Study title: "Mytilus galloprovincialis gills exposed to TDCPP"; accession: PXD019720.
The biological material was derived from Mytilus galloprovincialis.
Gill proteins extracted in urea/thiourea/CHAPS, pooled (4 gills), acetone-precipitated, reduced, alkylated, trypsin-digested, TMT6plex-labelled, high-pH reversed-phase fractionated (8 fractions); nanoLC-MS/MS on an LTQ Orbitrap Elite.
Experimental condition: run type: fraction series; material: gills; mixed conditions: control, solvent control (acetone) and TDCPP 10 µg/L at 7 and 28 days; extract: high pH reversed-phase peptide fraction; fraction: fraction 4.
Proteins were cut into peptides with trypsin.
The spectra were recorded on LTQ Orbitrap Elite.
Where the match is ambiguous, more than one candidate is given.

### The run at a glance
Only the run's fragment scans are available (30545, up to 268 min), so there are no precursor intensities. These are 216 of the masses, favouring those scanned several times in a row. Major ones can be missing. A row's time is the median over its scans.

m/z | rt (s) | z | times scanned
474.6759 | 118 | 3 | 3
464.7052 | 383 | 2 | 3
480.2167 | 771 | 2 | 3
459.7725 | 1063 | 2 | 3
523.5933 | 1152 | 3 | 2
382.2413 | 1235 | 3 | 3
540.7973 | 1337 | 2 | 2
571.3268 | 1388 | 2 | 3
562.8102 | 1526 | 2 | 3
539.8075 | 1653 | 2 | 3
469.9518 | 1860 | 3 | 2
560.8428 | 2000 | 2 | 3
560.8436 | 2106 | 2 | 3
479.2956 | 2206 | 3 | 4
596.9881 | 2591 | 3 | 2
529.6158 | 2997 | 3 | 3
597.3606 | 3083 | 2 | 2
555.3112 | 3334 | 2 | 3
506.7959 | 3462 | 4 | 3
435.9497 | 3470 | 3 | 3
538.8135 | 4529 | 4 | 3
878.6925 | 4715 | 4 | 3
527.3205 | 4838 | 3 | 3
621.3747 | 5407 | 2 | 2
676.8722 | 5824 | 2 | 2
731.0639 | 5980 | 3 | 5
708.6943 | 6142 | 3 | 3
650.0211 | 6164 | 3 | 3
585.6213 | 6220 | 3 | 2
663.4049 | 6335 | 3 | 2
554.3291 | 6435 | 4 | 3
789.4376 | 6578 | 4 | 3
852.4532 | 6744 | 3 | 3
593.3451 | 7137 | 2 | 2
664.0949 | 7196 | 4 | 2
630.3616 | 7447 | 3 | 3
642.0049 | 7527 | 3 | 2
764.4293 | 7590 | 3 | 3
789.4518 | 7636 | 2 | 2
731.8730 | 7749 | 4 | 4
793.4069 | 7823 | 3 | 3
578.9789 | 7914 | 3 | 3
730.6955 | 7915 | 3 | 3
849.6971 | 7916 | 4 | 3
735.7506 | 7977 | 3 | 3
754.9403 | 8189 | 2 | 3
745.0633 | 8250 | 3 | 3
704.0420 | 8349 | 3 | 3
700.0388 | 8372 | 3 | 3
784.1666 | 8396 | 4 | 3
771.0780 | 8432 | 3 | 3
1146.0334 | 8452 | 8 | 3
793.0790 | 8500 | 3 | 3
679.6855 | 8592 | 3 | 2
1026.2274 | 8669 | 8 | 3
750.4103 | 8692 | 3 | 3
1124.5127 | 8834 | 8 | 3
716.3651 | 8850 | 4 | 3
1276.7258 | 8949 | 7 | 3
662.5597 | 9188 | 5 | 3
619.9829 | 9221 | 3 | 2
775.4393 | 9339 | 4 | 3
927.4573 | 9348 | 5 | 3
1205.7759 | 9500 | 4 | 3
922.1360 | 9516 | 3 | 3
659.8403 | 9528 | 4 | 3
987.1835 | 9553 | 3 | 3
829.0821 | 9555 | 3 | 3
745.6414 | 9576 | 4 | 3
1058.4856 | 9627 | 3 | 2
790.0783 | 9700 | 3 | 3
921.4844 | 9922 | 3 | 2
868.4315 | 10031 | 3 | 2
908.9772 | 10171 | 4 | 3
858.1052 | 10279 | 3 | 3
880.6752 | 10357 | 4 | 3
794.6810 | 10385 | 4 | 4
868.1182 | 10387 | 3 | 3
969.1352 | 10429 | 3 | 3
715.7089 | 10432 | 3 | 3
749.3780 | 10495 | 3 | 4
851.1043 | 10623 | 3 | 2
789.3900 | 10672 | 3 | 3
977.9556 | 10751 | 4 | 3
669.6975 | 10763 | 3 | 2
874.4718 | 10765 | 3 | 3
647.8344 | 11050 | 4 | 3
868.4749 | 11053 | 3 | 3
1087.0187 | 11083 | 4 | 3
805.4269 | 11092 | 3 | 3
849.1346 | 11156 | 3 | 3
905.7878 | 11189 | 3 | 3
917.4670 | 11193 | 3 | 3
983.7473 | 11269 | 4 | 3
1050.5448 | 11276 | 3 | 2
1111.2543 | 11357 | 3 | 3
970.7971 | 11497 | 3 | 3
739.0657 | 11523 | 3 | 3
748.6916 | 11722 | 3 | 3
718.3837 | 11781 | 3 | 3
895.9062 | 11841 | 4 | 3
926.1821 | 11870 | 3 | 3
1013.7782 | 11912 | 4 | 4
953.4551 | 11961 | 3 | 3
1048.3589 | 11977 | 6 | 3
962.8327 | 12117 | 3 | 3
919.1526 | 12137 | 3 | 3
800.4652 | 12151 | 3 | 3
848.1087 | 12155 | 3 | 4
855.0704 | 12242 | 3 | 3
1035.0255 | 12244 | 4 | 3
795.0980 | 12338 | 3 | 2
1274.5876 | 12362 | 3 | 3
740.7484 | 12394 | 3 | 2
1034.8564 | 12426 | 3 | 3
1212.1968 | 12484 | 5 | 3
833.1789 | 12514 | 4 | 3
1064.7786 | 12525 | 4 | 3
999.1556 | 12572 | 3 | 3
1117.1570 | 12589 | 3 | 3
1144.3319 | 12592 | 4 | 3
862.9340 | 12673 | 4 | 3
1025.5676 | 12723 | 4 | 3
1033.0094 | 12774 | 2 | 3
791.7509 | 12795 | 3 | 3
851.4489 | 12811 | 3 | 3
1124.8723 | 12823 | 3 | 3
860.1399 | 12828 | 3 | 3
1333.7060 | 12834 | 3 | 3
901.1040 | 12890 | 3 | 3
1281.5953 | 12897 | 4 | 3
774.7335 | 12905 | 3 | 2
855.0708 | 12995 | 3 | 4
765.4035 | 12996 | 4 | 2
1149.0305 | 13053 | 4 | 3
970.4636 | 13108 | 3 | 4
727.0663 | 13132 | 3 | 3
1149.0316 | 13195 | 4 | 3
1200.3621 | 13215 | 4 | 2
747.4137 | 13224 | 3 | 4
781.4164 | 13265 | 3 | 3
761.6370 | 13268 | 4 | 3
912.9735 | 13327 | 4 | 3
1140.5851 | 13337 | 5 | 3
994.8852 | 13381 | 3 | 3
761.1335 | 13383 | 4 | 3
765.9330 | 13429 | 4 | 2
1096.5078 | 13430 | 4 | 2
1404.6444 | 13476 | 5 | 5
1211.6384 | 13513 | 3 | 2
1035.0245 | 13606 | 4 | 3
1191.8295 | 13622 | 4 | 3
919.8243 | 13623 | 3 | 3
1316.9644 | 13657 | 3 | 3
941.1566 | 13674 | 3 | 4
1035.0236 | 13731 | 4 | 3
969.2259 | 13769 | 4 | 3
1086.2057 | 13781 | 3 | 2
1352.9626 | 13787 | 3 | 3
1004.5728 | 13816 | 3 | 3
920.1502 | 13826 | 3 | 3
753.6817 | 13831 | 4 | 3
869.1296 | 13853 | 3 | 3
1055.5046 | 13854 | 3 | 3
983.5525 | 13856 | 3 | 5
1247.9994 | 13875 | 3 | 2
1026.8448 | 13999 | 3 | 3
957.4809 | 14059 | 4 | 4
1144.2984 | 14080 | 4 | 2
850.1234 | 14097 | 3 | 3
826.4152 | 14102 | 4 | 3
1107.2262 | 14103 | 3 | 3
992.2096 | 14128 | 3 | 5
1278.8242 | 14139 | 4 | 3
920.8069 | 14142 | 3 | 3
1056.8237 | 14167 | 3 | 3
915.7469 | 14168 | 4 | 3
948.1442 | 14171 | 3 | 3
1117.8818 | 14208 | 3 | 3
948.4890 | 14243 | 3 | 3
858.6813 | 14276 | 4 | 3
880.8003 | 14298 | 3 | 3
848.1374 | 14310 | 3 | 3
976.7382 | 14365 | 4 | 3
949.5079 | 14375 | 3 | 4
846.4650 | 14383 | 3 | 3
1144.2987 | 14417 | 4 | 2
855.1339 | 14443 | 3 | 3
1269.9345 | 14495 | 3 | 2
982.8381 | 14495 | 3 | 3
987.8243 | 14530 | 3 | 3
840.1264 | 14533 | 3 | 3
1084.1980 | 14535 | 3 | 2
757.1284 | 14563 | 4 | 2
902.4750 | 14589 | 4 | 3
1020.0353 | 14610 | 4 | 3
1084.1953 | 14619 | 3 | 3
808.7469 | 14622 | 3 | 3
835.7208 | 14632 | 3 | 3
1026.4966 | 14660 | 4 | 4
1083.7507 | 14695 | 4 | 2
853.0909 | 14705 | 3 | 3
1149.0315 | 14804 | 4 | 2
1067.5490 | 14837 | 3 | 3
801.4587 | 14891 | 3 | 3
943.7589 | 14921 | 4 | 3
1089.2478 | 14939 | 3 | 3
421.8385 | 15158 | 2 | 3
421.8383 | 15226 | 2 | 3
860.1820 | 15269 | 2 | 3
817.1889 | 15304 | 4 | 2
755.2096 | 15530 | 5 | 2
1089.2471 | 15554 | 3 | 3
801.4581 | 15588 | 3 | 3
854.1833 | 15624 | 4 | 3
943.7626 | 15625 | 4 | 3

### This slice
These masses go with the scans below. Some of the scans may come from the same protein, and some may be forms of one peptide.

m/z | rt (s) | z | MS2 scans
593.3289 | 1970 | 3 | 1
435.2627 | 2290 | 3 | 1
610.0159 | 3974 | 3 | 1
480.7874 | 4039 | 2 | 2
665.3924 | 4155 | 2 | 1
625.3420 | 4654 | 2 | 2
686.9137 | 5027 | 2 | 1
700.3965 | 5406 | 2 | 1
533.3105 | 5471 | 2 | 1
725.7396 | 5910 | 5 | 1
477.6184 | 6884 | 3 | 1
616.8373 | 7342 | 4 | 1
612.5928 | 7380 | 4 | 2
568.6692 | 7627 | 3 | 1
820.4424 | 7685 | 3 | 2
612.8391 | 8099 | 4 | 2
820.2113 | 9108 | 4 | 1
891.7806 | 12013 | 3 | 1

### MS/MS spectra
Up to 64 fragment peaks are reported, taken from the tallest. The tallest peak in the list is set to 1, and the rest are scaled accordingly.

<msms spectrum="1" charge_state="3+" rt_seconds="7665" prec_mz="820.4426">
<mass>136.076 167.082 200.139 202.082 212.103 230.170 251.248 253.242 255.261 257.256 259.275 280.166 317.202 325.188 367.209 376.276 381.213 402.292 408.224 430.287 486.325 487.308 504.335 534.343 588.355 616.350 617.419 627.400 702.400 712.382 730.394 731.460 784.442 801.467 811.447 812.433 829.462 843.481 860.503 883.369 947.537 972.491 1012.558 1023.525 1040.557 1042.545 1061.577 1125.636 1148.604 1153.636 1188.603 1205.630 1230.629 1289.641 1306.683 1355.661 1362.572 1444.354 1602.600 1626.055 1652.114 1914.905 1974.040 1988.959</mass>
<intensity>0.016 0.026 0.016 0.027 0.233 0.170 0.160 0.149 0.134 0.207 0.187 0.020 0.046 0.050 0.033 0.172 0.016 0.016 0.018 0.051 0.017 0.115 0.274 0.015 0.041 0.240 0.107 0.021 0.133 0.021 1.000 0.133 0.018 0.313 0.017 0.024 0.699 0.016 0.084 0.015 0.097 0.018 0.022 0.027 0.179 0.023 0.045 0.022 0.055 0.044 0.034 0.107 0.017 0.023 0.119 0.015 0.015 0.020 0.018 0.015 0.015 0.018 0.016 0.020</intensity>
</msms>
Candidates, best first:
- [TMT6plex]-SLGENVPNLTGSNSENIQK[TMT6plex] (prob. 0.99)
Protein: Filamin (MGAL_10B000650, A0A8B6DL76)
Explained peaks:
mz,ion
202.08,int. SN
212.10,int. PN
230.17,whole tag
317.20,b1
325.19,int. PNL
376.28,y1
402.29,a2
430.29,b2
486.33,y2-H2O
487.31,b3
504.34,y2
588.36,a4
616.35,b4
617.42,y3
702.40,a5
712.38,b5-H2O
730.39,b5
731.46,y4
801.47,a6
811.45,b6-H2O
812.43,b6-NH3
829.46,b6
843.48,y5-NH3
860.50,y5
947.54,y6
1012.56,a8
1023.53,b8-NH3
1040.56,b8
1061.58,y7
1148.60,y8
1153.64,b9
1188.60,y9-NH3
1205.63,y9
1306.68,y10

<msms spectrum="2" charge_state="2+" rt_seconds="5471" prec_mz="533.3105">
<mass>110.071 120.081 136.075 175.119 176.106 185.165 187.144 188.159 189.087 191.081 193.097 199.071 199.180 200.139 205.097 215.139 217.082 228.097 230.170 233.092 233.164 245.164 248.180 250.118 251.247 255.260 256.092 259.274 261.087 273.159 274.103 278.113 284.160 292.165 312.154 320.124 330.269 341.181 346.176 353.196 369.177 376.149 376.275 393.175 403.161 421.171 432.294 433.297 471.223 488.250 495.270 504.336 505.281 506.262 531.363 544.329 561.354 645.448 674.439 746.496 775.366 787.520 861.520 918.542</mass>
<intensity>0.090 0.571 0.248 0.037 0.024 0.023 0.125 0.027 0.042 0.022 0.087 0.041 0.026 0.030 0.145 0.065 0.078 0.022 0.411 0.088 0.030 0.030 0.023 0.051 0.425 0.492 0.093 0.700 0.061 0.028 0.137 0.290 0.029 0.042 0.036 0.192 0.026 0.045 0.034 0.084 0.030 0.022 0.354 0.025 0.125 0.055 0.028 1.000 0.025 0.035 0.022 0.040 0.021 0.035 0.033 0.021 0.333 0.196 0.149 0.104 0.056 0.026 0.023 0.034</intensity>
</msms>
Candidates, best first:
- FGDTLVGK[TMT6plex] (prob. 0.99)
Protein: Filamin (MGAL_10B000650, A0A8B6DL76)
Explained peaks:
mz,ion
120.08,F immonium
205.10,b2
230.17,whole tag
256.09,int. GDT-H2O
274.10,int. GDT
320.12,b3
376.28,y1
393.18,a4
403.16,b4-H2O
421.17,b4
433.30,y2
645.45,y4
746.50,y5
861.52,y6
918.54,y7

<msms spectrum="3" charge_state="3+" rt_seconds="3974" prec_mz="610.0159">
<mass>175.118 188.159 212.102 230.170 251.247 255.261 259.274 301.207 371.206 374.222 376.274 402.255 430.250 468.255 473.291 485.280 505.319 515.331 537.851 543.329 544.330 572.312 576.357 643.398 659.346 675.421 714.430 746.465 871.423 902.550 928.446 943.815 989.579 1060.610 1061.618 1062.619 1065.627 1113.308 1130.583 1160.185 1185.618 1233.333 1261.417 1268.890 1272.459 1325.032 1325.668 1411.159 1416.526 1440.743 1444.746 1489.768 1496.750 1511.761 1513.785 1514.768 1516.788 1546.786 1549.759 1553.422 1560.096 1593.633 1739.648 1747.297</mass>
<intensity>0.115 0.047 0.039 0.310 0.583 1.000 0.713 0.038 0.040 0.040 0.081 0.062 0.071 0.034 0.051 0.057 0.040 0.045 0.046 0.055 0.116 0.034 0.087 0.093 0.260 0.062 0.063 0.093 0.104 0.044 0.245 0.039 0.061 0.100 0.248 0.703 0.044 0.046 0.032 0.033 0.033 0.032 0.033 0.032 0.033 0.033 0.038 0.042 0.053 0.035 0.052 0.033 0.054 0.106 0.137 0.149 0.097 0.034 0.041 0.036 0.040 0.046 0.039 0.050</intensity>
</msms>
Candidates, best first:
- [TMT6plex]-AEIK[TMT6plex]GPDSSPNVR (prob. 0.99)
Protein: Filamin (MGAL_10B000650, A0A8B6DL76)
Explained peaks:
mz,ion
175.12,y1
230.17,whole tag
301.21,b1
371.21,y3-NH3
402.26,a2
430.25,b2
468.26,y4-NH3
485.28,y4
515.33,a3
543.33,b3
572.31,y5
659.35,y6
871.42,y8
928.45,y9

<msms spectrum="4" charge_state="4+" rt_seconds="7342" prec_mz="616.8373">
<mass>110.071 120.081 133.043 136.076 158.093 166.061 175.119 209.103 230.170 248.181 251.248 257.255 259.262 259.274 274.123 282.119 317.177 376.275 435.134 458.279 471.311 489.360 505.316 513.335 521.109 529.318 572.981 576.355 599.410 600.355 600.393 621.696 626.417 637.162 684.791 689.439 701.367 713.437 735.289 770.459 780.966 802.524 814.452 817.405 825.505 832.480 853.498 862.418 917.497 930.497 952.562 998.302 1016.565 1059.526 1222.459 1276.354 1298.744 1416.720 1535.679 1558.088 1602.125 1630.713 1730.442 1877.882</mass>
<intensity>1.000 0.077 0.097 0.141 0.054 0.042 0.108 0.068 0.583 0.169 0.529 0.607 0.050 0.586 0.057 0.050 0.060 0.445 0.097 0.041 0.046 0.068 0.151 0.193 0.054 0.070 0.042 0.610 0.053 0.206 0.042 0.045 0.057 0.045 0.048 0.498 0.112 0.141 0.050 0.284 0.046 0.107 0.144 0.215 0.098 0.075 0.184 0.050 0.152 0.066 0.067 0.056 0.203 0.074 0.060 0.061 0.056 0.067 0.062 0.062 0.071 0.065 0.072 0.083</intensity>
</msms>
Candidates, best first:
- [TMT6plex]-ELGALGM[Oxidation]VHAEN[Deamidated]GHLIAEK[TMT6plex] (prob. 0.90)
Protein: dihydropyrimidinase (MGAL_10B083983, A0A8B6H9E3)
Explained peaks:
mz,ion
110.07,H immonium
230.17,whole tag
376.28,y1
505.32,y2
529.32,b3
576.36,y3
600.36,b4
689.44,y4
713.44,b5
770.46,b6
802.52,y5
853.50,b7-CH4SO
917.50,b7
952.56,b8-CH4SO
1016.57,b8

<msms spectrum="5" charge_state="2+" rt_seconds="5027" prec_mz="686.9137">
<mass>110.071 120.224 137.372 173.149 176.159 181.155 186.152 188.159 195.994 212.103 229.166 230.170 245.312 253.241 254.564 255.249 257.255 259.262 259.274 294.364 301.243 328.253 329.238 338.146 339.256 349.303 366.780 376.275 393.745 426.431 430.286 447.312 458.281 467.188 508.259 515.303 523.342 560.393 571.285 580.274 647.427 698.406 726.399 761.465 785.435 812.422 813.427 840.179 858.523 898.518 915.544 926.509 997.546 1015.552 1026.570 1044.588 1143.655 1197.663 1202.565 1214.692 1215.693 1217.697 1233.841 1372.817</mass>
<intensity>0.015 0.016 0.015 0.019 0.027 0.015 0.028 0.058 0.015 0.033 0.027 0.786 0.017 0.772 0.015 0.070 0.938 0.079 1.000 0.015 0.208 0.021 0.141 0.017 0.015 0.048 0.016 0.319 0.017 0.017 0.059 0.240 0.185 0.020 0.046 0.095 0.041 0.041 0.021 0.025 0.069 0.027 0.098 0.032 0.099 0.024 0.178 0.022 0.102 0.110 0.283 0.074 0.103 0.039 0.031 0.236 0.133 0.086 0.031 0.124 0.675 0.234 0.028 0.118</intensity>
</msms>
Candidates, best first:
- [TMT6plex]-VEGPNSIAK[TMT6plex] (prob. 0.99)
Protein: Filamin (MGAL_10B000650, A0A8B6DL76)
Explained peaks:
mz,ion
230.17,whole tag
301.24,a1
329.24,b1
376.28,y1
430.29,a2
447.31,y2
458.28,b2
515.30,b3
560.39,y3
647.43,y4
698.41,a5
726.40,b5
761.47,y5
785.44,a6
813.43,b6
858.52,y6
898.52,y7-NH3
915.54,y7
926.51,b7
997.55,b8
1026.57,y8-H2O
1044.59,y8
1372.82,p

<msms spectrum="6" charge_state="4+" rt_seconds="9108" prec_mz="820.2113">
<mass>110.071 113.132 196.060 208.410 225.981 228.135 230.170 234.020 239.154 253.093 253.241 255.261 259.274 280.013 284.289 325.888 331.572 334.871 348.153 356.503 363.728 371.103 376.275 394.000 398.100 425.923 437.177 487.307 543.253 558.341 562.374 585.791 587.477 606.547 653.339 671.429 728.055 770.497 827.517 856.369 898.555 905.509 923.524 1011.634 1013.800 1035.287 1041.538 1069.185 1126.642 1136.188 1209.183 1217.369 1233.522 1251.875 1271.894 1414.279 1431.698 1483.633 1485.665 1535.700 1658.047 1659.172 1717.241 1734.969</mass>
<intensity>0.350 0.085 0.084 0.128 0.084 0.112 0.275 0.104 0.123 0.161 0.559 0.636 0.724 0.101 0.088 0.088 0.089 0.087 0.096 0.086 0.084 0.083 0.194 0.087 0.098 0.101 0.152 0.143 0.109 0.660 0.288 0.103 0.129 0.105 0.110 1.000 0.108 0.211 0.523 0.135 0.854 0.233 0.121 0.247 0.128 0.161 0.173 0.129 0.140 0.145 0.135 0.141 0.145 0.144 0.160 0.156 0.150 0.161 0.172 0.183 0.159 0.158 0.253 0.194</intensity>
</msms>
Candidates, best first:
- [TMT6plex]-VSAAIVGALPSHDPDEINK[TMT6plex]DIDSVK[TMT6plex] (prob. 0.90)
Protein: Sarcoplasmic reticulum histidine-rich calcium-binding protein (MGAL_10B062882, A0A8B6BNY1)
Explained peaks:
mz,ion
110.07,H immonium
228.14,int. VGA
230.17,whole tag
376.28,y1
437.18,int. PSHD
487.31,b3
558.34,b4
562.37,y3
671.43,b5
770.50,b6
827.52,b7
898.56,b8
905.51,y6
1011.63,b9

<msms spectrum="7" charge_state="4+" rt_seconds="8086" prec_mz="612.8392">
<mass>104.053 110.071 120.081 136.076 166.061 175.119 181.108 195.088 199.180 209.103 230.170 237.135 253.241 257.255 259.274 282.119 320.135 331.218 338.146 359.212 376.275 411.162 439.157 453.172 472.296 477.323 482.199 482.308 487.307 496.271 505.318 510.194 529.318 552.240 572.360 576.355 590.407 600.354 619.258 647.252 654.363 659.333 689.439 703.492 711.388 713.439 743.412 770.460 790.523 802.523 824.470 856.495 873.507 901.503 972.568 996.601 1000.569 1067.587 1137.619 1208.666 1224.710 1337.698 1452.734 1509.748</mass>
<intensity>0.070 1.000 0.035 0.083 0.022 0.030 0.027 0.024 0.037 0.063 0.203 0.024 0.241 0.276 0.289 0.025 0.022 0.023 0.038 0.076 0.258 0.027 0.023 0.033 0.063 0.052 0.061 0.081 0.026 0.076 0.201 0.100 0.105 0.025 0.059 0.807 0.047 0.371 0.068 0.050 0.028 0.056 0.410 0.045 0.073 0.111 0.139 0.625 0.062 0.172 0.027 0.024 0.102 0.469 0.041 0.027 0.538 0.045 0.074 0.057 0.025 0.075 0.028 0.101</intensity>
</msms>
Against scan 4, the neutral mass is about 15.99 Da lighter. The peaks in common include scan 4's b4, b5, b6, y1, y2, y3, y4 and y5. Moved by the same mass: scan 4's b7 to 901.50, b8 to 1000.57.
Candidates, best first:
- [TMT6plex]-ELGALGMVHAEN[Deamidated]GHLIAEK[TMT6plex] (prob. 0.98)
Protein: dihydropyrimidinase (MGAL_10B083983, A0A8B6H9E3)
Explained peaks:
mz,ion
104.05,M immonium
110.07,H immonium
181.11,int. HA-CO
195.09,int. GH
209.10,int. HA
230.17,whole tag
237.14,int. VH
320.14,int. HAE-H2O
331.22,a1
338.15,int. HAE
359.21,b1
376.28,y1
439.16,int. EN[Deamidated]GH
453.17,int. HAEN[Deamidated]
472.30,b2
487.31,y2-H2O
505.32,y2
529.32,b3
572.36,a4
576.36,y3
600.35,b4
689.44,y4
713.44,b5
770.46,b6
802.52,y5
873.51,a7
901.50,b7
972.57,a8
996.60,y7
1000.57,b8
1137.62,b9
1208.67,b10
1337.70,b11
1452.73,b12
1509.75,b13

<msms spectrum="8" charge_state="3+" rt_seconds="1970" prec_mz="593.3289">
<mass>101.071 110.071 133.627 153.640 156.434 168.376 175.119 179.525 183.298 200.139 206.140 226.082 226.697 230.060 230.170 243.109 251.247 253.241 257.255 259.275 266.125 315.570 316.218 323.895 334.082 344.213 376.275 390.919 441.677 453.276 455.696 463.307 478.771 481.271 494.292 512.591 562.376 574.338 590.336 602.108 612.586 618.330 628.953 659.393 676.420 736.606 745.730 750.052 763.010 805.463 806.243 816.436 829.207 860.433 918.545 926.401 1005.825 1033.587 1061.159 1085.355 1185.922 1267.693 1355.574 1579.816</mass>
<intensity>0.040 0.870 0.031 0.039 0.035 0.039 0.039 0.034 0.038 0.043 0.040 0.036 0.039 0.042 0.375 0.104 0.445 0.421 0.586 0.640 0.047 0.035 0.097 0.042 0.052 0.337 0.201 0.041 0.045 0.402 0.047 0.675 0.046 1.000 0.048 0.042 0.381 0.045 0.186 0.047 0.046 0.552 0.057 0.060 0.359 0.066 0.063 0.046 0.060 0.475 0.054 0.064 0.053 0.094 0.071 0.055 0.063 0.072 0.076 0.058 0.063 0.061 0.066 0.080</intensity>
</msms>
Candidates, best first:
- [TMT6plex]-NHHQNLENVSK[TMT6plex] (prob. 0.99)
Protein: Filamin (MGAL_10B000650, A0A8B6DL76)
Explained peaks:
mz,ion
101.07,Q immonium
110.07,H immonium
230.17,whole tag
243.11,int. QN
266.13,int. HQ
316.22,a1
344.21,b1
376.28,y1
453.28,a2
463.31,y2
481.27,b2
562.38,y3
590.34,a3
618.33,b3
659.39,y4-NH3
676.42,y4
805.46,y5
860.43,b5
918.55,y6

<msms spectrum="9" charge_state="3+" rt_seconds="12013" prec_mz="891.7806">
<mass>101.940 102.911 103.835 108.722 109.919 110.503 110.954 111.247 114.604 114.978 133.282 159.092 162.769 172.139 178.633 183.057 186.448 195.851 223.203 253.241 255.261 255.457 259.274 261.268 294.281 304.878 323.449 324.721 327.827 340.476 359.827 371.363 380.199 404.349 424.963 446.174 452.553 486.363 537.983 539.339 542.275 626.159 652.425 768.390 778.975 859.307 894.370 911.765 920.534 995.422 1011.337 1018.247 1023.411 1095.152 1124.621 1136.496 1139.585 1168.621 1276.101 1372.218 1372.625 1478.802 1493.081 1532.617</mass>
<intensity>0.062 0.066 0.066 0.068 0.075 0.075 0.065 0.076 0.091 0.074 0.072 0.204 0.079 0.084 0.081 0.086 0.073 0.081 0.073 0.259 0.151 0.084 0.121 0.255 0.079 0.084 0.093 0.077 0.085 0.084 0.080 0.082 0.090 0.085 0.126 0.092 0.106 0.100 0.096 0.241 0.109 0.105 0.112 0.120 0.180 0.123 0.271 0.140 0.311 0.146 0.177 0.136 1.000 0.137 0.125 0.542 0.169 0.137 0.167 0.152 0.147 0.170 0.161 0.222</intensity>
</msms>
Candidates, best first:
- [TMT6plex]-MSDESDEIWAGVGFGPNIYK[TMT6plex] (prob. 0.90)
Protein: Dyp-type peroxidase C-terminal domain-containing protein (MGAL_10B038734, A0A8B6GYJ9)
Explained peaks:
mz,ion
159.09,W immonium
539.34,y2
652.43,y3
894.37,b6
920.53,y6
995.42,a7
1023.41,b7
1124.62,y8
1136.50,b8

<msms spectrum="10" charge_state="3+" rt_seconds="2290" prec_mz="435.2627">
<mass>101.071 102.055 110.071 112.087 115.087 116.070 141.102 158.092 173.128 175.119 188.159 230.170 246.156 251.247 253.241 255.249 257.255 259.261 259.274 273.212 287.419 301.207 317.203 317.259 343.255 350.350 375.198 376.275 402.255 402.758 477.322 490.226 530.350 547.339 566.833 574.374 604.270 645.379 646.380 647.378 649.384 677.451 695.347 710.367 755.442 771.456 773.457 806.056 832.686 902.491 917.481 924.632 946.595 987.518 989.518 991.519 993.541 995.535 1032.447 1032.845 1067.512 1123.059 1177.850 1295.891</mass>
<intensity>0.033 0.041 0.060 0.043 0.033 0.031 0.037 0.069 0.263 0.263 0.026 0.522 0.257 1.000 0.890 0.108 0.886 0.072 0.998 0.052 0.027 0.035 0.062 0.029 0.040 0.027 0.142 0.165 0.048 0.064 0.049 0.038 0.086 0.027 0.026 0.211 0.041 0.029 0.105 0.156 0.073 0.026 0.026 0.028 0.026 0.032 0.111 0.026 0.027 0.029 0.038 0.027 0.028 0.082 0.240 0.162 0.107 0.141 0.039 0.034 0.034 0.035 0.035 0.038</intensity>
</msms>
Candidates, best first:
- [TMT6plex]-LK[TMT6plex]NDEAR (prob. 0.90)
Protein: Cilia- and flagella-associated protein 43 (MGAL_10B058930, A0A8B6DYY6)
Explained peaks:
mz,ion
102.06,E immonium
112.09,R-NH3 immonium
158.09,y1-NH3
175.12,y1
230.17,whole tag
246.16,y2
343.26,b1
375.20,y3
490.23,y4
604.27,y5

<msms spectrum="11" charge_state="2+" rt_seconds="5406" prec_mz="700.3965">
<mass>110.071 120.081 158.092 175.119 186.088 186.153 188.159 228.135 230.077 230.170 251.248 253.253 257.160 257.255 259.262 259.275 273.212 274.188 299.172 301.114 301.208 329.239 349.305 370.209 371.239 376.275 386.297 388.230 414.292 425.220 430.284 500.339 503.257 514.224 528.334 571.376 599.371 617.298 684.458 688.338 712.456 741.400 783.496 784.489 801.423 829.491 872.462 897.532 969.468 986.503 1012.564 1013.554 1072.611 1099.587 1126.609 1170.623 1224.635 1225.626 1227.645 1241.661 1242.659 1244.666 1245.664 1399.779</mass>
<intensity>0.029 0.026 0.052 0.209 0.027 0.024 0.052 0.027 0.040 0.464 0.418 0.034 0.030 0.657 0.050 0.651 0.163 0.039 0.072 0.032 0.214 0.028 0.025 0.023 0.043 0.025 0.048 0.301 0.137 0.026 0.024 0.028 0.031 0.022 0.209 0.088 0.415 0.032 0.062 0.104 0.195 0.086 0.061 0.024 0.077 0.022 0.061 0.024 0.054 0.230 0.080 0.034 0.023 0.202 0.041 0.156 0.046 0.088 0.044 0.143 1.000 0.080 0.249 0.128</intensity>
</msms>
Candidates, best first:
- [TMT6plex]-ALNAIANDNVR (prob. 0.99)
Protein: Filamin (MGAL_10B000650, A0A8B6DL76)
Explained peaks:
mz,ion
158.09,y1-NH3
175.12,y1
230.17,whole tag
257.16,y2-NH3
273.21,a1
274.19,y2
299.17,int. LNA
301.11,int. AND
301.21,b1
370.21,int. NAIA
386.30,a2
388.23,y3
414.29,b2
500.34,a3
503.26,y4
528.33,b3
571.38,a4
599.37,b4
617.30,y5
684.46,a5
688.34,y6
712.46,b5
783.50,b6
801.42,y7
872.46,y8
897.53,b7
969.47,y9-NH3
986.50,y9
1012.56,b8
1099.59,y10
1126.61,b9
1399.78,p

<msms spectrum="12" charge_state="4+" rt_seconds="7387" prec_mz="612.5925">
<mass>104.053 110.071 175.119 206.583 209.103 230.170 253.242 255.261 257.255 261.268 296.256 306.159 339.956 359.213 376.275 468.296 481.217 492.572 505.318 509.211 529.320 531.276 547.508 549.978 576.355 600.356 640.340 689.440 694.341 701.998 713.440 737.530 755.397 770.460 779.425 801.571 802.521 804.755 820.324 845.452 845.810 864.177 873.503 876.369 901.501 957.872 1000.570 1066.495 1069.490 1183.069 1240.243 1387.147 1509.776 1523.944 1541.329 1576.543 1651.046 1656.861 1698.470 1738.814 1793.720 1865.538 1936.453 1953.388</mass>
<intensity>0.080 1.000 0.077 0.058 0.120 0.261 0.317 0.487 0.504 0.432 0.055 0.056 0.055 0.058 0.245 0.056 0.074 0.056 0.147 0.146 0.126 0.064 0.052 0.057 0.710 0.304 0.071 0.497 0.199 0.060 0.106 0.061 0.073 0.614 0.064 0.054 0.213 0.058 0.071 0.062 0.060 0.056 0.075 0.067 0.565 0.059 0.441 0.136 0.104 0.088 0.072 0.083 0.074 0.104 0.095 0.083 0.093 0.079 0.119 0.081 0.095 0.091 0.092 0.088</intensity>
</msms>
Compared with scan 7, this peptide measures about 0.99 Da lighter. The peaks in common include that scan's b6, b7, b8, y1, y2, y3, y4 and y5.
Candidates, best first:
- [TMT6plex]-ELGALGMVHAENGHLIAEK[TMT6plex] (prob. 0.99)
Protein: dihydropyrimidinase (MGAL_10B083983, A0A8B6H9E3)
Explained peaks:
mz,ion
104.05,M immonium
110.07,H immonium
209.10,int. HA
230.17,whole tag
359.21,b1
376.28,y1
505.32,y2
529.32,b3
576.36,y3
600.36,b4
689.44,y4
713.44,b5
770.46,b6
802.52,y5
873.50,a7
901.50,b7
1000.57,b8

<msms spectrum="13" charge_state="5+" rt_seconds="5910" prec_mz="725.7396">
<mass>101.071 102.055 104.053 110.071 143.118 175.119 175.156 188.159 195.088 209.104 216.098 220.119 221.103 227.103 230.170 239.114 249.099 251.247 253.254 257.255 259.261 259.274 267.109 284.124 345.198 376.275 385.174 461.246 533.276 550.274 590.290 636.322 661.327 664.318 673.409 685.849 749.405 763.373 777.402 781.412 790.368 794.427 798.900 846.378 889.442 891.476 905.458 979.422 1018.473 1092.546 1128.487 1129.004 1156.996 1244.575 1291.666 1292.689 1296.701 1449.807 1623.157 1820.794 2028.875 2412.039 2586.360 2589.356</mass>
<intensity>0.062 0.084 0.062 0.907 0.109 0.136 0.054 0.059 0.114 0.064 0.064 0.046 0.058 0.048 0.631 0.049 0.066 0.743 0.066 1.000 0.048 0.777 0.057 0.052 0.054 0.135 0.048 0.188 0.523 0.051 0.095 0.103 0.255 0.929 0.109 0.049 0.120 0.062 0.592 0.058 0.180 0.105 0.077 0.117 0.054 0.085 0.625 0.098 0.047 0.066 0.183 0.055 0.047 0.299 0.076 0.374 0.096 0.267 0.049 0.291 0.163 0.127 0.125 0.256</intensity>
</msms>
Candidates, best first:
- [TMT6plex]-SSEMIQHGITGPEAHEMC[Carbamidomethyl]RPEEVEAEATNR (prob. 0.99)
Protein: dihydropyrimidinase (MGAL_10B083983, A0A8B6H9E3)
Explained peaks:
mz,ion
101.07,Q immonium
102.06,E immonium
104.05,M immonium
110.07,H immonium
175.12,y1
195.09,int. HG
209.10,int. AH
216.10,int. TN
227.10,int. PE
230.17,whole tag
239.11,int. HE-CO
249.10,int. HE-H2O
267.11,int. HE
284.12,int. GPE
385.17,int. TGPE
461.25,y4
533.28,b3
550.27,b8++
590.29,y5
636.32,a4
661.33,y6
664.32,b4
685.85,b11++
749.41,a5
777.40,b5
790.37,y7
798.90,b13++
846.38,y14++
889.44,y8
905.46,b6
979.42,y16++
1018.47,y9
1244.58,y11
1820.79,y15
2028.88,y17

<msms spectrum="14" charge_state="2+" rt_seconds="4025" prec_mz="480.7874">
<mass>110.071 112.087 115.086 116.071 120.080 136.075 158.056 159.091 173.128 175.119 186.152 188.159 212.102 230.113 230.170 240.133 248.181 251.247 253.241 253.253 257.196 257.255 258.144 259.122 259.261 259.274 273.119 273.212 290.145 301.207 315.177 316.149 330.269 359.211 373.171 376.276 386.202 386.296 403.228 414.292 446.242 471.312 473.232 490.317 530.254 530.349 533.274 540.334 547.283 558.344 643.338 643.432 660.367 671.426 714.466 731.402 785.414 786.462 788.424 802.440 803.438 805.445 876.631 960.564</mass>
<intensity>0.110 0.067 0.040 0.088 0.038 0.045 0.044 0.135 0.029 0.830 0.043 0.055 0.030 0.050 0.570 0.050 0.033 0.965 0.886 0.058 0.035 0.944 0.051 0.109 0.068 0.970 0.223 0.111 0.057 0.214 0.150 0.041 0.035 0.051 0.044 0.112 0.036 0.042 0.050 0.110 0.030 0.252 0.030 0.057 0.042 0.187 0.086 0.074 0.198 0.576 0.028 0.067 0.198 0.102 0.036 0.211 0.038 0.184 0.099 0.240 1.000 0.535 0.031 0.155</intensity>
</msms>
Candidates, best first:
- [TMT6plex]-AIGSLDR (prob. 0.99)
Protein: Cilia- and flagella-associated protein 43 (MGAL_10B058930, A0A8B6DYY6)
Explained peaks:
mz,ion
112.09,R-NH3 immonium
175.12,y1
230.17,whole tag
240.13,int. IGS-H2O
258.14,int. IGS
273.12,y2-NH3
273.21,a1
290.15,y2
301.21,b1
316.15,int. SLD
373.17,int. GSLD
386.20,y3-NH3
386.30,a2
403.23,y3
414.29,b2
471.31,b3
473.23,y4-NH3
530.25,y5-NH3
530.35,a4
540.33,b4-H2O
547.28,y5
558.34,b4
643.34,y6-NH3
643.43,a5
660.37,y6
671.43,b5
786.46,b6
960.56,p

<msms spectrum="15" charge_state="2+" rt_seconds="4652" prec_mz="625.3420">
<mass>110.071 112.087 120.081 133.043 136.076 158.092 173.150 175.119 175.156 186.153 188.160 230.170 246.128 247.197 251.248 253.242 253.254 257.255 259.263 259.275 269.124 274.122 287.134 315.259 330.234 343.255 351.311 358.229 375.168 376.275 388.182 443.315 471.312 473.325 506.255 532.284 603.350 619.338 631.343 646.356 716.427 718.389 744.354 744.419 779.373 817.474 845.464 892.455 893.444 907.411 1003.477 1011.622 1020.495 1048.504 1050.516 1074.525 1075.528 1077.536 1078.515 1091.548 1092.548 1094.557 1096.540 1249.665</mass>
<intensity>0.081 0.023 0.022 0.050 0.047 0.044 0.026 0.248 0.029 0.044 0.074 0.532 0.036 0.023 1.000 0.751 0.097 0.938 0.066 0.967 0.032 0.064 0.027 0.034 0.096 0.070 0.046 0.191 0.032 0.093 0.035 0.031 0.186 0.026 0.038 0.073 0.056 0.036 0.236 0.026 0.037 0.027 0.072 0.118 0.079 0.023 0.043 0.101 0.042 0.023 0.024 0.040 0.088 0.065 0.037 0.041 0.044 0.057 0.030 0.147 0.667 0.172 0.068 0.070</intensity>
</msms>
Candidates, best first:
- [TMT6plex]-QIC[Carbamidomethyl]ITTER (prob. 0.99)
Protein: Cilia- and flagella-associated protein 43 (MGAL_10B058930, A0A8B6DYY6)
Explained peaks:
mz,ion
112.09,R-NH3 immonium
133.04,C(cam) immonium
158.09,y1-NH3
175.12,y1
230.17,whole tag
287.13,y2-NH3
330.23,a1
358.23,b1
388.18,y3-NH3
443.32,a2
471.31,b2
506.26,y4
603.35,a3
619.34,y5
631.34,b3
716.43,a4
744.42,b4
779.37,y6
892.46,y7

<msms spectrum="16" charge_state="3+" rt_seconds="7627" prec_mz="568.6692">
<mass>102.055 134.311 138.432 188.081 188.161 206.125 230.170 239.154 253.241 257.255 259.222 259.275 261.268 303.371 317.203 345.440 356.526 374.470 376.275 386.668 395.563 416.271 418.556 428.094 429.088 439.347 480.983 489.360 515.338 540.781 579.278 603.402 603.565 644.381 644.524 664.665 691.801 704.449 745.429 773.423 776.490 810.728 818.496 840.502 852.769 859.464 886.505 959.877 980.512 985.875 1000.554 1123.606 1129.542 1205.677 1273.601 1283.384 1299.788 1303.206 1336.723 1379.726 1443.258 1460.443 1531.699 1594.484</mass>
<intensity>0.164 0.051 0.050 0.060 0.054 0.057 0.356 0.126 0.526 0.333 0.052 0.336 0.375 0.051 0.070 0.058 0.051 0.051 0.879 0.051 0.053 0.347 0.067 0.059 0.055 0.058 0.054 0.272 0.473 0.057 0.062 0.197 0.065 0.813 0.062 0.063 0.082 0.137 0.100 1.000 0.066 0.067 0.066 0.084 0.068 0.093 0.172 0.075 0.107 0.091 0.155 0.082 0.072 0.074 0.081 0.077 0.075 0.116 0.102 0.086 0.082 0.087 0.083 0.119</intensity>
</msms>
Candidates, best first:
- [TMT6plex]-SVVEELNTNIK[TMT6plex] (prob. 0.99)
Protein: Cilia- and flagella-associated protein 43 (MGAL_10B058930, A0A8B6DYY6)
Explained peaks:
mz,ion
102.06,E immonium
230.17,whole tag
317.20,b1
376.28,y1
416.27,b2
489.36,y2
515.34,b3
603.40,y3
644.38,b4
704.45,y4
745.43,a5
773.42,b5
818.50,y5
886.51,b6
1000.55,b7

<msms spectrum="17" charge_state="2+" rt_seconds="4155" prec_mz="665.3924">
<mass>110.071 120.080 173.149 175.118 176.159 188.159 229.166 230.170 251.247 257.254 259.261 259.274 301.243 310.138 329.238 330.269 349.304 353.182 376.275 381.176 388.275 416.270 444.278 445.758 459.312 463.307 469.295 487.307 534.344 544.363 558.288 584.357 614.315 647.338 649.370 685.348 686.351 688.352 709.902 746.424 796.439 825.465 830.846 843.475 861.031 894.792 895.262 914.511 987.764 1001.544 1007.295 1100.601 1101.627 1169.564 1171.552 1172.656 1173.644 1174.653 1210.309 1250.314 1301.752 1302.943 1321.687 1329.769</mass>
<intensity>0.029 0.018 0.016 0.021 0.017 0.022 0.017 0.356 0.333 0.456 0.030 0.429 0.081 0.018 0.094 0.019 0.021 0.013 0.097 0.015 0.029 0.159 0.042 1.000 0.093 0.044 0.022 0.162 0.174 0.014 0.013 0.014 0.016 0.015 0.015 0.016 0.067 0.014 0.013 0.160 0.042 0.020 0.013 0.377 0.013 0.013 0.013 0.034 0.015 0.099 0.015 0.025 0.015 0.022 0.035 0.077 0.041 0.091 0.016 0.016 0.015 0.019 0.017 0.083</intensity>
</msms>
Candidates, best first:
- [TMT6plex]-VSAPPDASK[TMT6plex] (prob. 0.99)
Protein: Filamin (MGAL_10B000650, A0A8B6DL76)
Explained peaks:
mz,ion
230.17,whole tag
301.24,a1
310.14,int. PPD
329.24,b1
353.18,int. SAPP
376.28,y1
381.18,int. APPD
388.28,a2
416.27,b2
459.31,a3
463.31,y2
469.30,b3-H2O
487.31,b3
534.34,y3
584.36,b4
649.37,y4
746.42,y5
796.44,b6
825.47,y6-H2O
843.48,y6
914.51,y7
1001.54,y8
1329.77,p

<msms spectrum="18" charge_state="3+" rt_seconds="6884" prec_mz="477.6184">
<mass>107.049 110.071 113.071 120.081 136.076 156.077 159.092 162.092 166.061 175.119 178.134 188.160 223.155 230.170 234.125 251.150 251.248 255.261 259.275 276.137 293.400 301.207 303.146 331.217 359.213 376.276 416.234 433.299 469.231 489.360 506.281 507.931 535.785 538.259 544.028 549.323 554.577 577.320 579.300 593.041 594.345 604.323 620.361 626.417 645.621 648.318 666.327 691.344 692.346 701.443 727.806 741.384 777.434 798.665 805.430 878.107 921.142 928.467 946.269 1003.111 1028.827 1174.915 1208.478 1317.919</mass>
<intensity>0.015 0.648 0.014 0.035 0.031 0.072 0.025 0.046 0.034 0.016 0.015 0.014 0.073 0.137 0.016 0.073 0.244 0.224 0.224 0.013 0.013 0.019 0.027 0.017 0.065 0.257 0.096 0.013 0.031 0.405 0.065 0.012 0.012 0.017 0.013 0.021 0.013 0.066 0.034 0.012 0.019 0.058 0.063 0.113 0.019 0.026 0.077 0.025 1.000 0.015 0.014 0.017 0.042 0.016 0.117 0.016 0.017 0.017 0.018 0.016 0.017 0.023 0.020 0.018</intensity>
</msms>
Candidates, best first:
- [TMT6plex]-EFADIHLK[TMT6plex] (prob. 0.99)
Protein: Cilia- and flagella-associated protein 43 (MGAL_10B058930, A0A8B6DYY6)
Explained peaks:
mz,ion
110.07,H immonium
120.08,F immonium
223.16,int. IH-CO
230.17,whole tag
251.15,int. IH
331.22,a1
359.21,b1
376.28,y1
489.36,y2
506.28,b2
549.32,a3
577.32,b3
626.42,y3
692.35,b4
777.43,a5
805.43,b5

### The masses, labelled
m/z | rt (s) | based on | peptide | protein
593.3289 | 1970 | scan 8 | [TMT6plex]-NHHQNLENVSK[TMT6plex] | Filamin (A0A8B6DL76)
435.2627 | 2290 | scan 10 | [TMT6plex]-LK[TMT6plex]NDEAR | Cilia- and flagella-associated protein 43 (A0A8B6DYY6)
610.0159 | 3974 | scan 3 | [TMT6plex]-AEIK[TMT6plex]GPDSSPNVR | Filamin (A0A8B6DL76)
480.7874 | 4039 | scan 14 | [TMT6plex]-AIGSLDR | Cilia- and flagella-associated protein 43 (A0A8B6DYY6)
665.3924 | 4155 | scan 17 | [TMT6plex]-VSAPPDASK[TMT6plex] | Filamin (A0A8B6DL76)
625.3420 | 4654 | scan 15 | [TMT6plex]-QIC[Carbamidomethyl]ITTER | Cilia- and flagella-associated protein 43 (A0A8B6DYY6)
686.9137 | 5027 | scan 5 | [TMT6plex]-VEGPNSIAK[TMT6plex] | Filamin (A0A8B6DL76)
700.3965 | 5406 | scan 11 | [TMT6plex]-ALNAIANDNVR | Filamin (A0A8B6DL76)
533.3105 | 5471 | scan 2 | FGDTLVGK[TMT6plex] | Filamin (A0A8B6DL76)
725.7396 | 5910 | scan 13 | [TMT6plex]-SSEMIQHGITGPEAHEMC[Carbamidomethyl]RPEEVEAEATNR | dihydropyrimidinase (A0A8B6H9E3)
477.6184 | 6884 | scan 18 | [TMT6plex]-EFADIHLK[TMT6plex] | Cilia- and flagella-associated protein 43 (A0A8B6DYY6)
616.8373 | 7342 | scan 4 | [TMT6plex]-ELGALGM[Oxidation]VHAEN[Deamidated]GHLIAEK[TMT6plex] | dihydropyrimidinase (A0A8B6H9E3)
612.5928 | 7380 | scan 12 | [TMT6plex]-ELGALGMVHAENGHLIAEK[TMT6plex] | dihydropyrimidinase (A0A8B6H9E3)
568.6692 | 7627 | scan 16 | [TMT6plex]-SVVEELNTNIK[TMT6plex] | Cilia- and flagella-associated protein 43 (A0A8B6DYY6)
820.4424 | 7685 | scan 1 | [TMT6plex]-SLGENVPNLTGSNSENIQK[TMT6plex] | Filamin (A0A8B6DL76)
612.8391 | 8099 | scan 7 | [TMT6plex]-ELGALGMVHAEN[Deamidated]GHLIAEK[TMT6plex] | dihydropyrimidinase (A0A8B6H9E3)
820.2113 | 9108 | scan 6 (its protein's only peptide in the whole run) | [TMT6plex]-VSAAIVGALPSHDPDEINK[TMT6plex]DIDSVK[TMT6plex] | Sarcoplasmic reticulum histidine-rich calcium-binding protein (A0A8B6BNY1) (rests on one peptide)
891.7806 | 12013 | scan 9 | [TMT6plex]-MSDESDEIWAGVGFGPNIYK[TMT6plex] | Dyp-type peroxidase C-terminal domain-containing protein (A0A8B6GYJ9)

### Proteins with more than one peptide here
- Scans 1, 2, 3, 5, 8, 11 and 17: 7 peptides of Filamin (MGAL_10B000650, A0A8B6DL76). These scans cover residues 81-102, 278-296, 378-390, 894-901, 1583-1591 and 1920-1928 of its 2050 residues.
- Scans 4, 7, 12 and 13: 2 peptides of dihydropyrimidinase (MGAL_10B083983, A0A8B6H9E3). These scans cover residues 234-282 of its 622 residues.
- Scans 10, 14, 15, 16 and 18: 5 peptides of Cilia- and flagella-associated protein 43 (MGAL_10B058930, A0A8B6DYY6). These scans cover residues 155-162, 708-714, 1081-1088, 1490-1496 and 1532-1542 of its 1732 residues.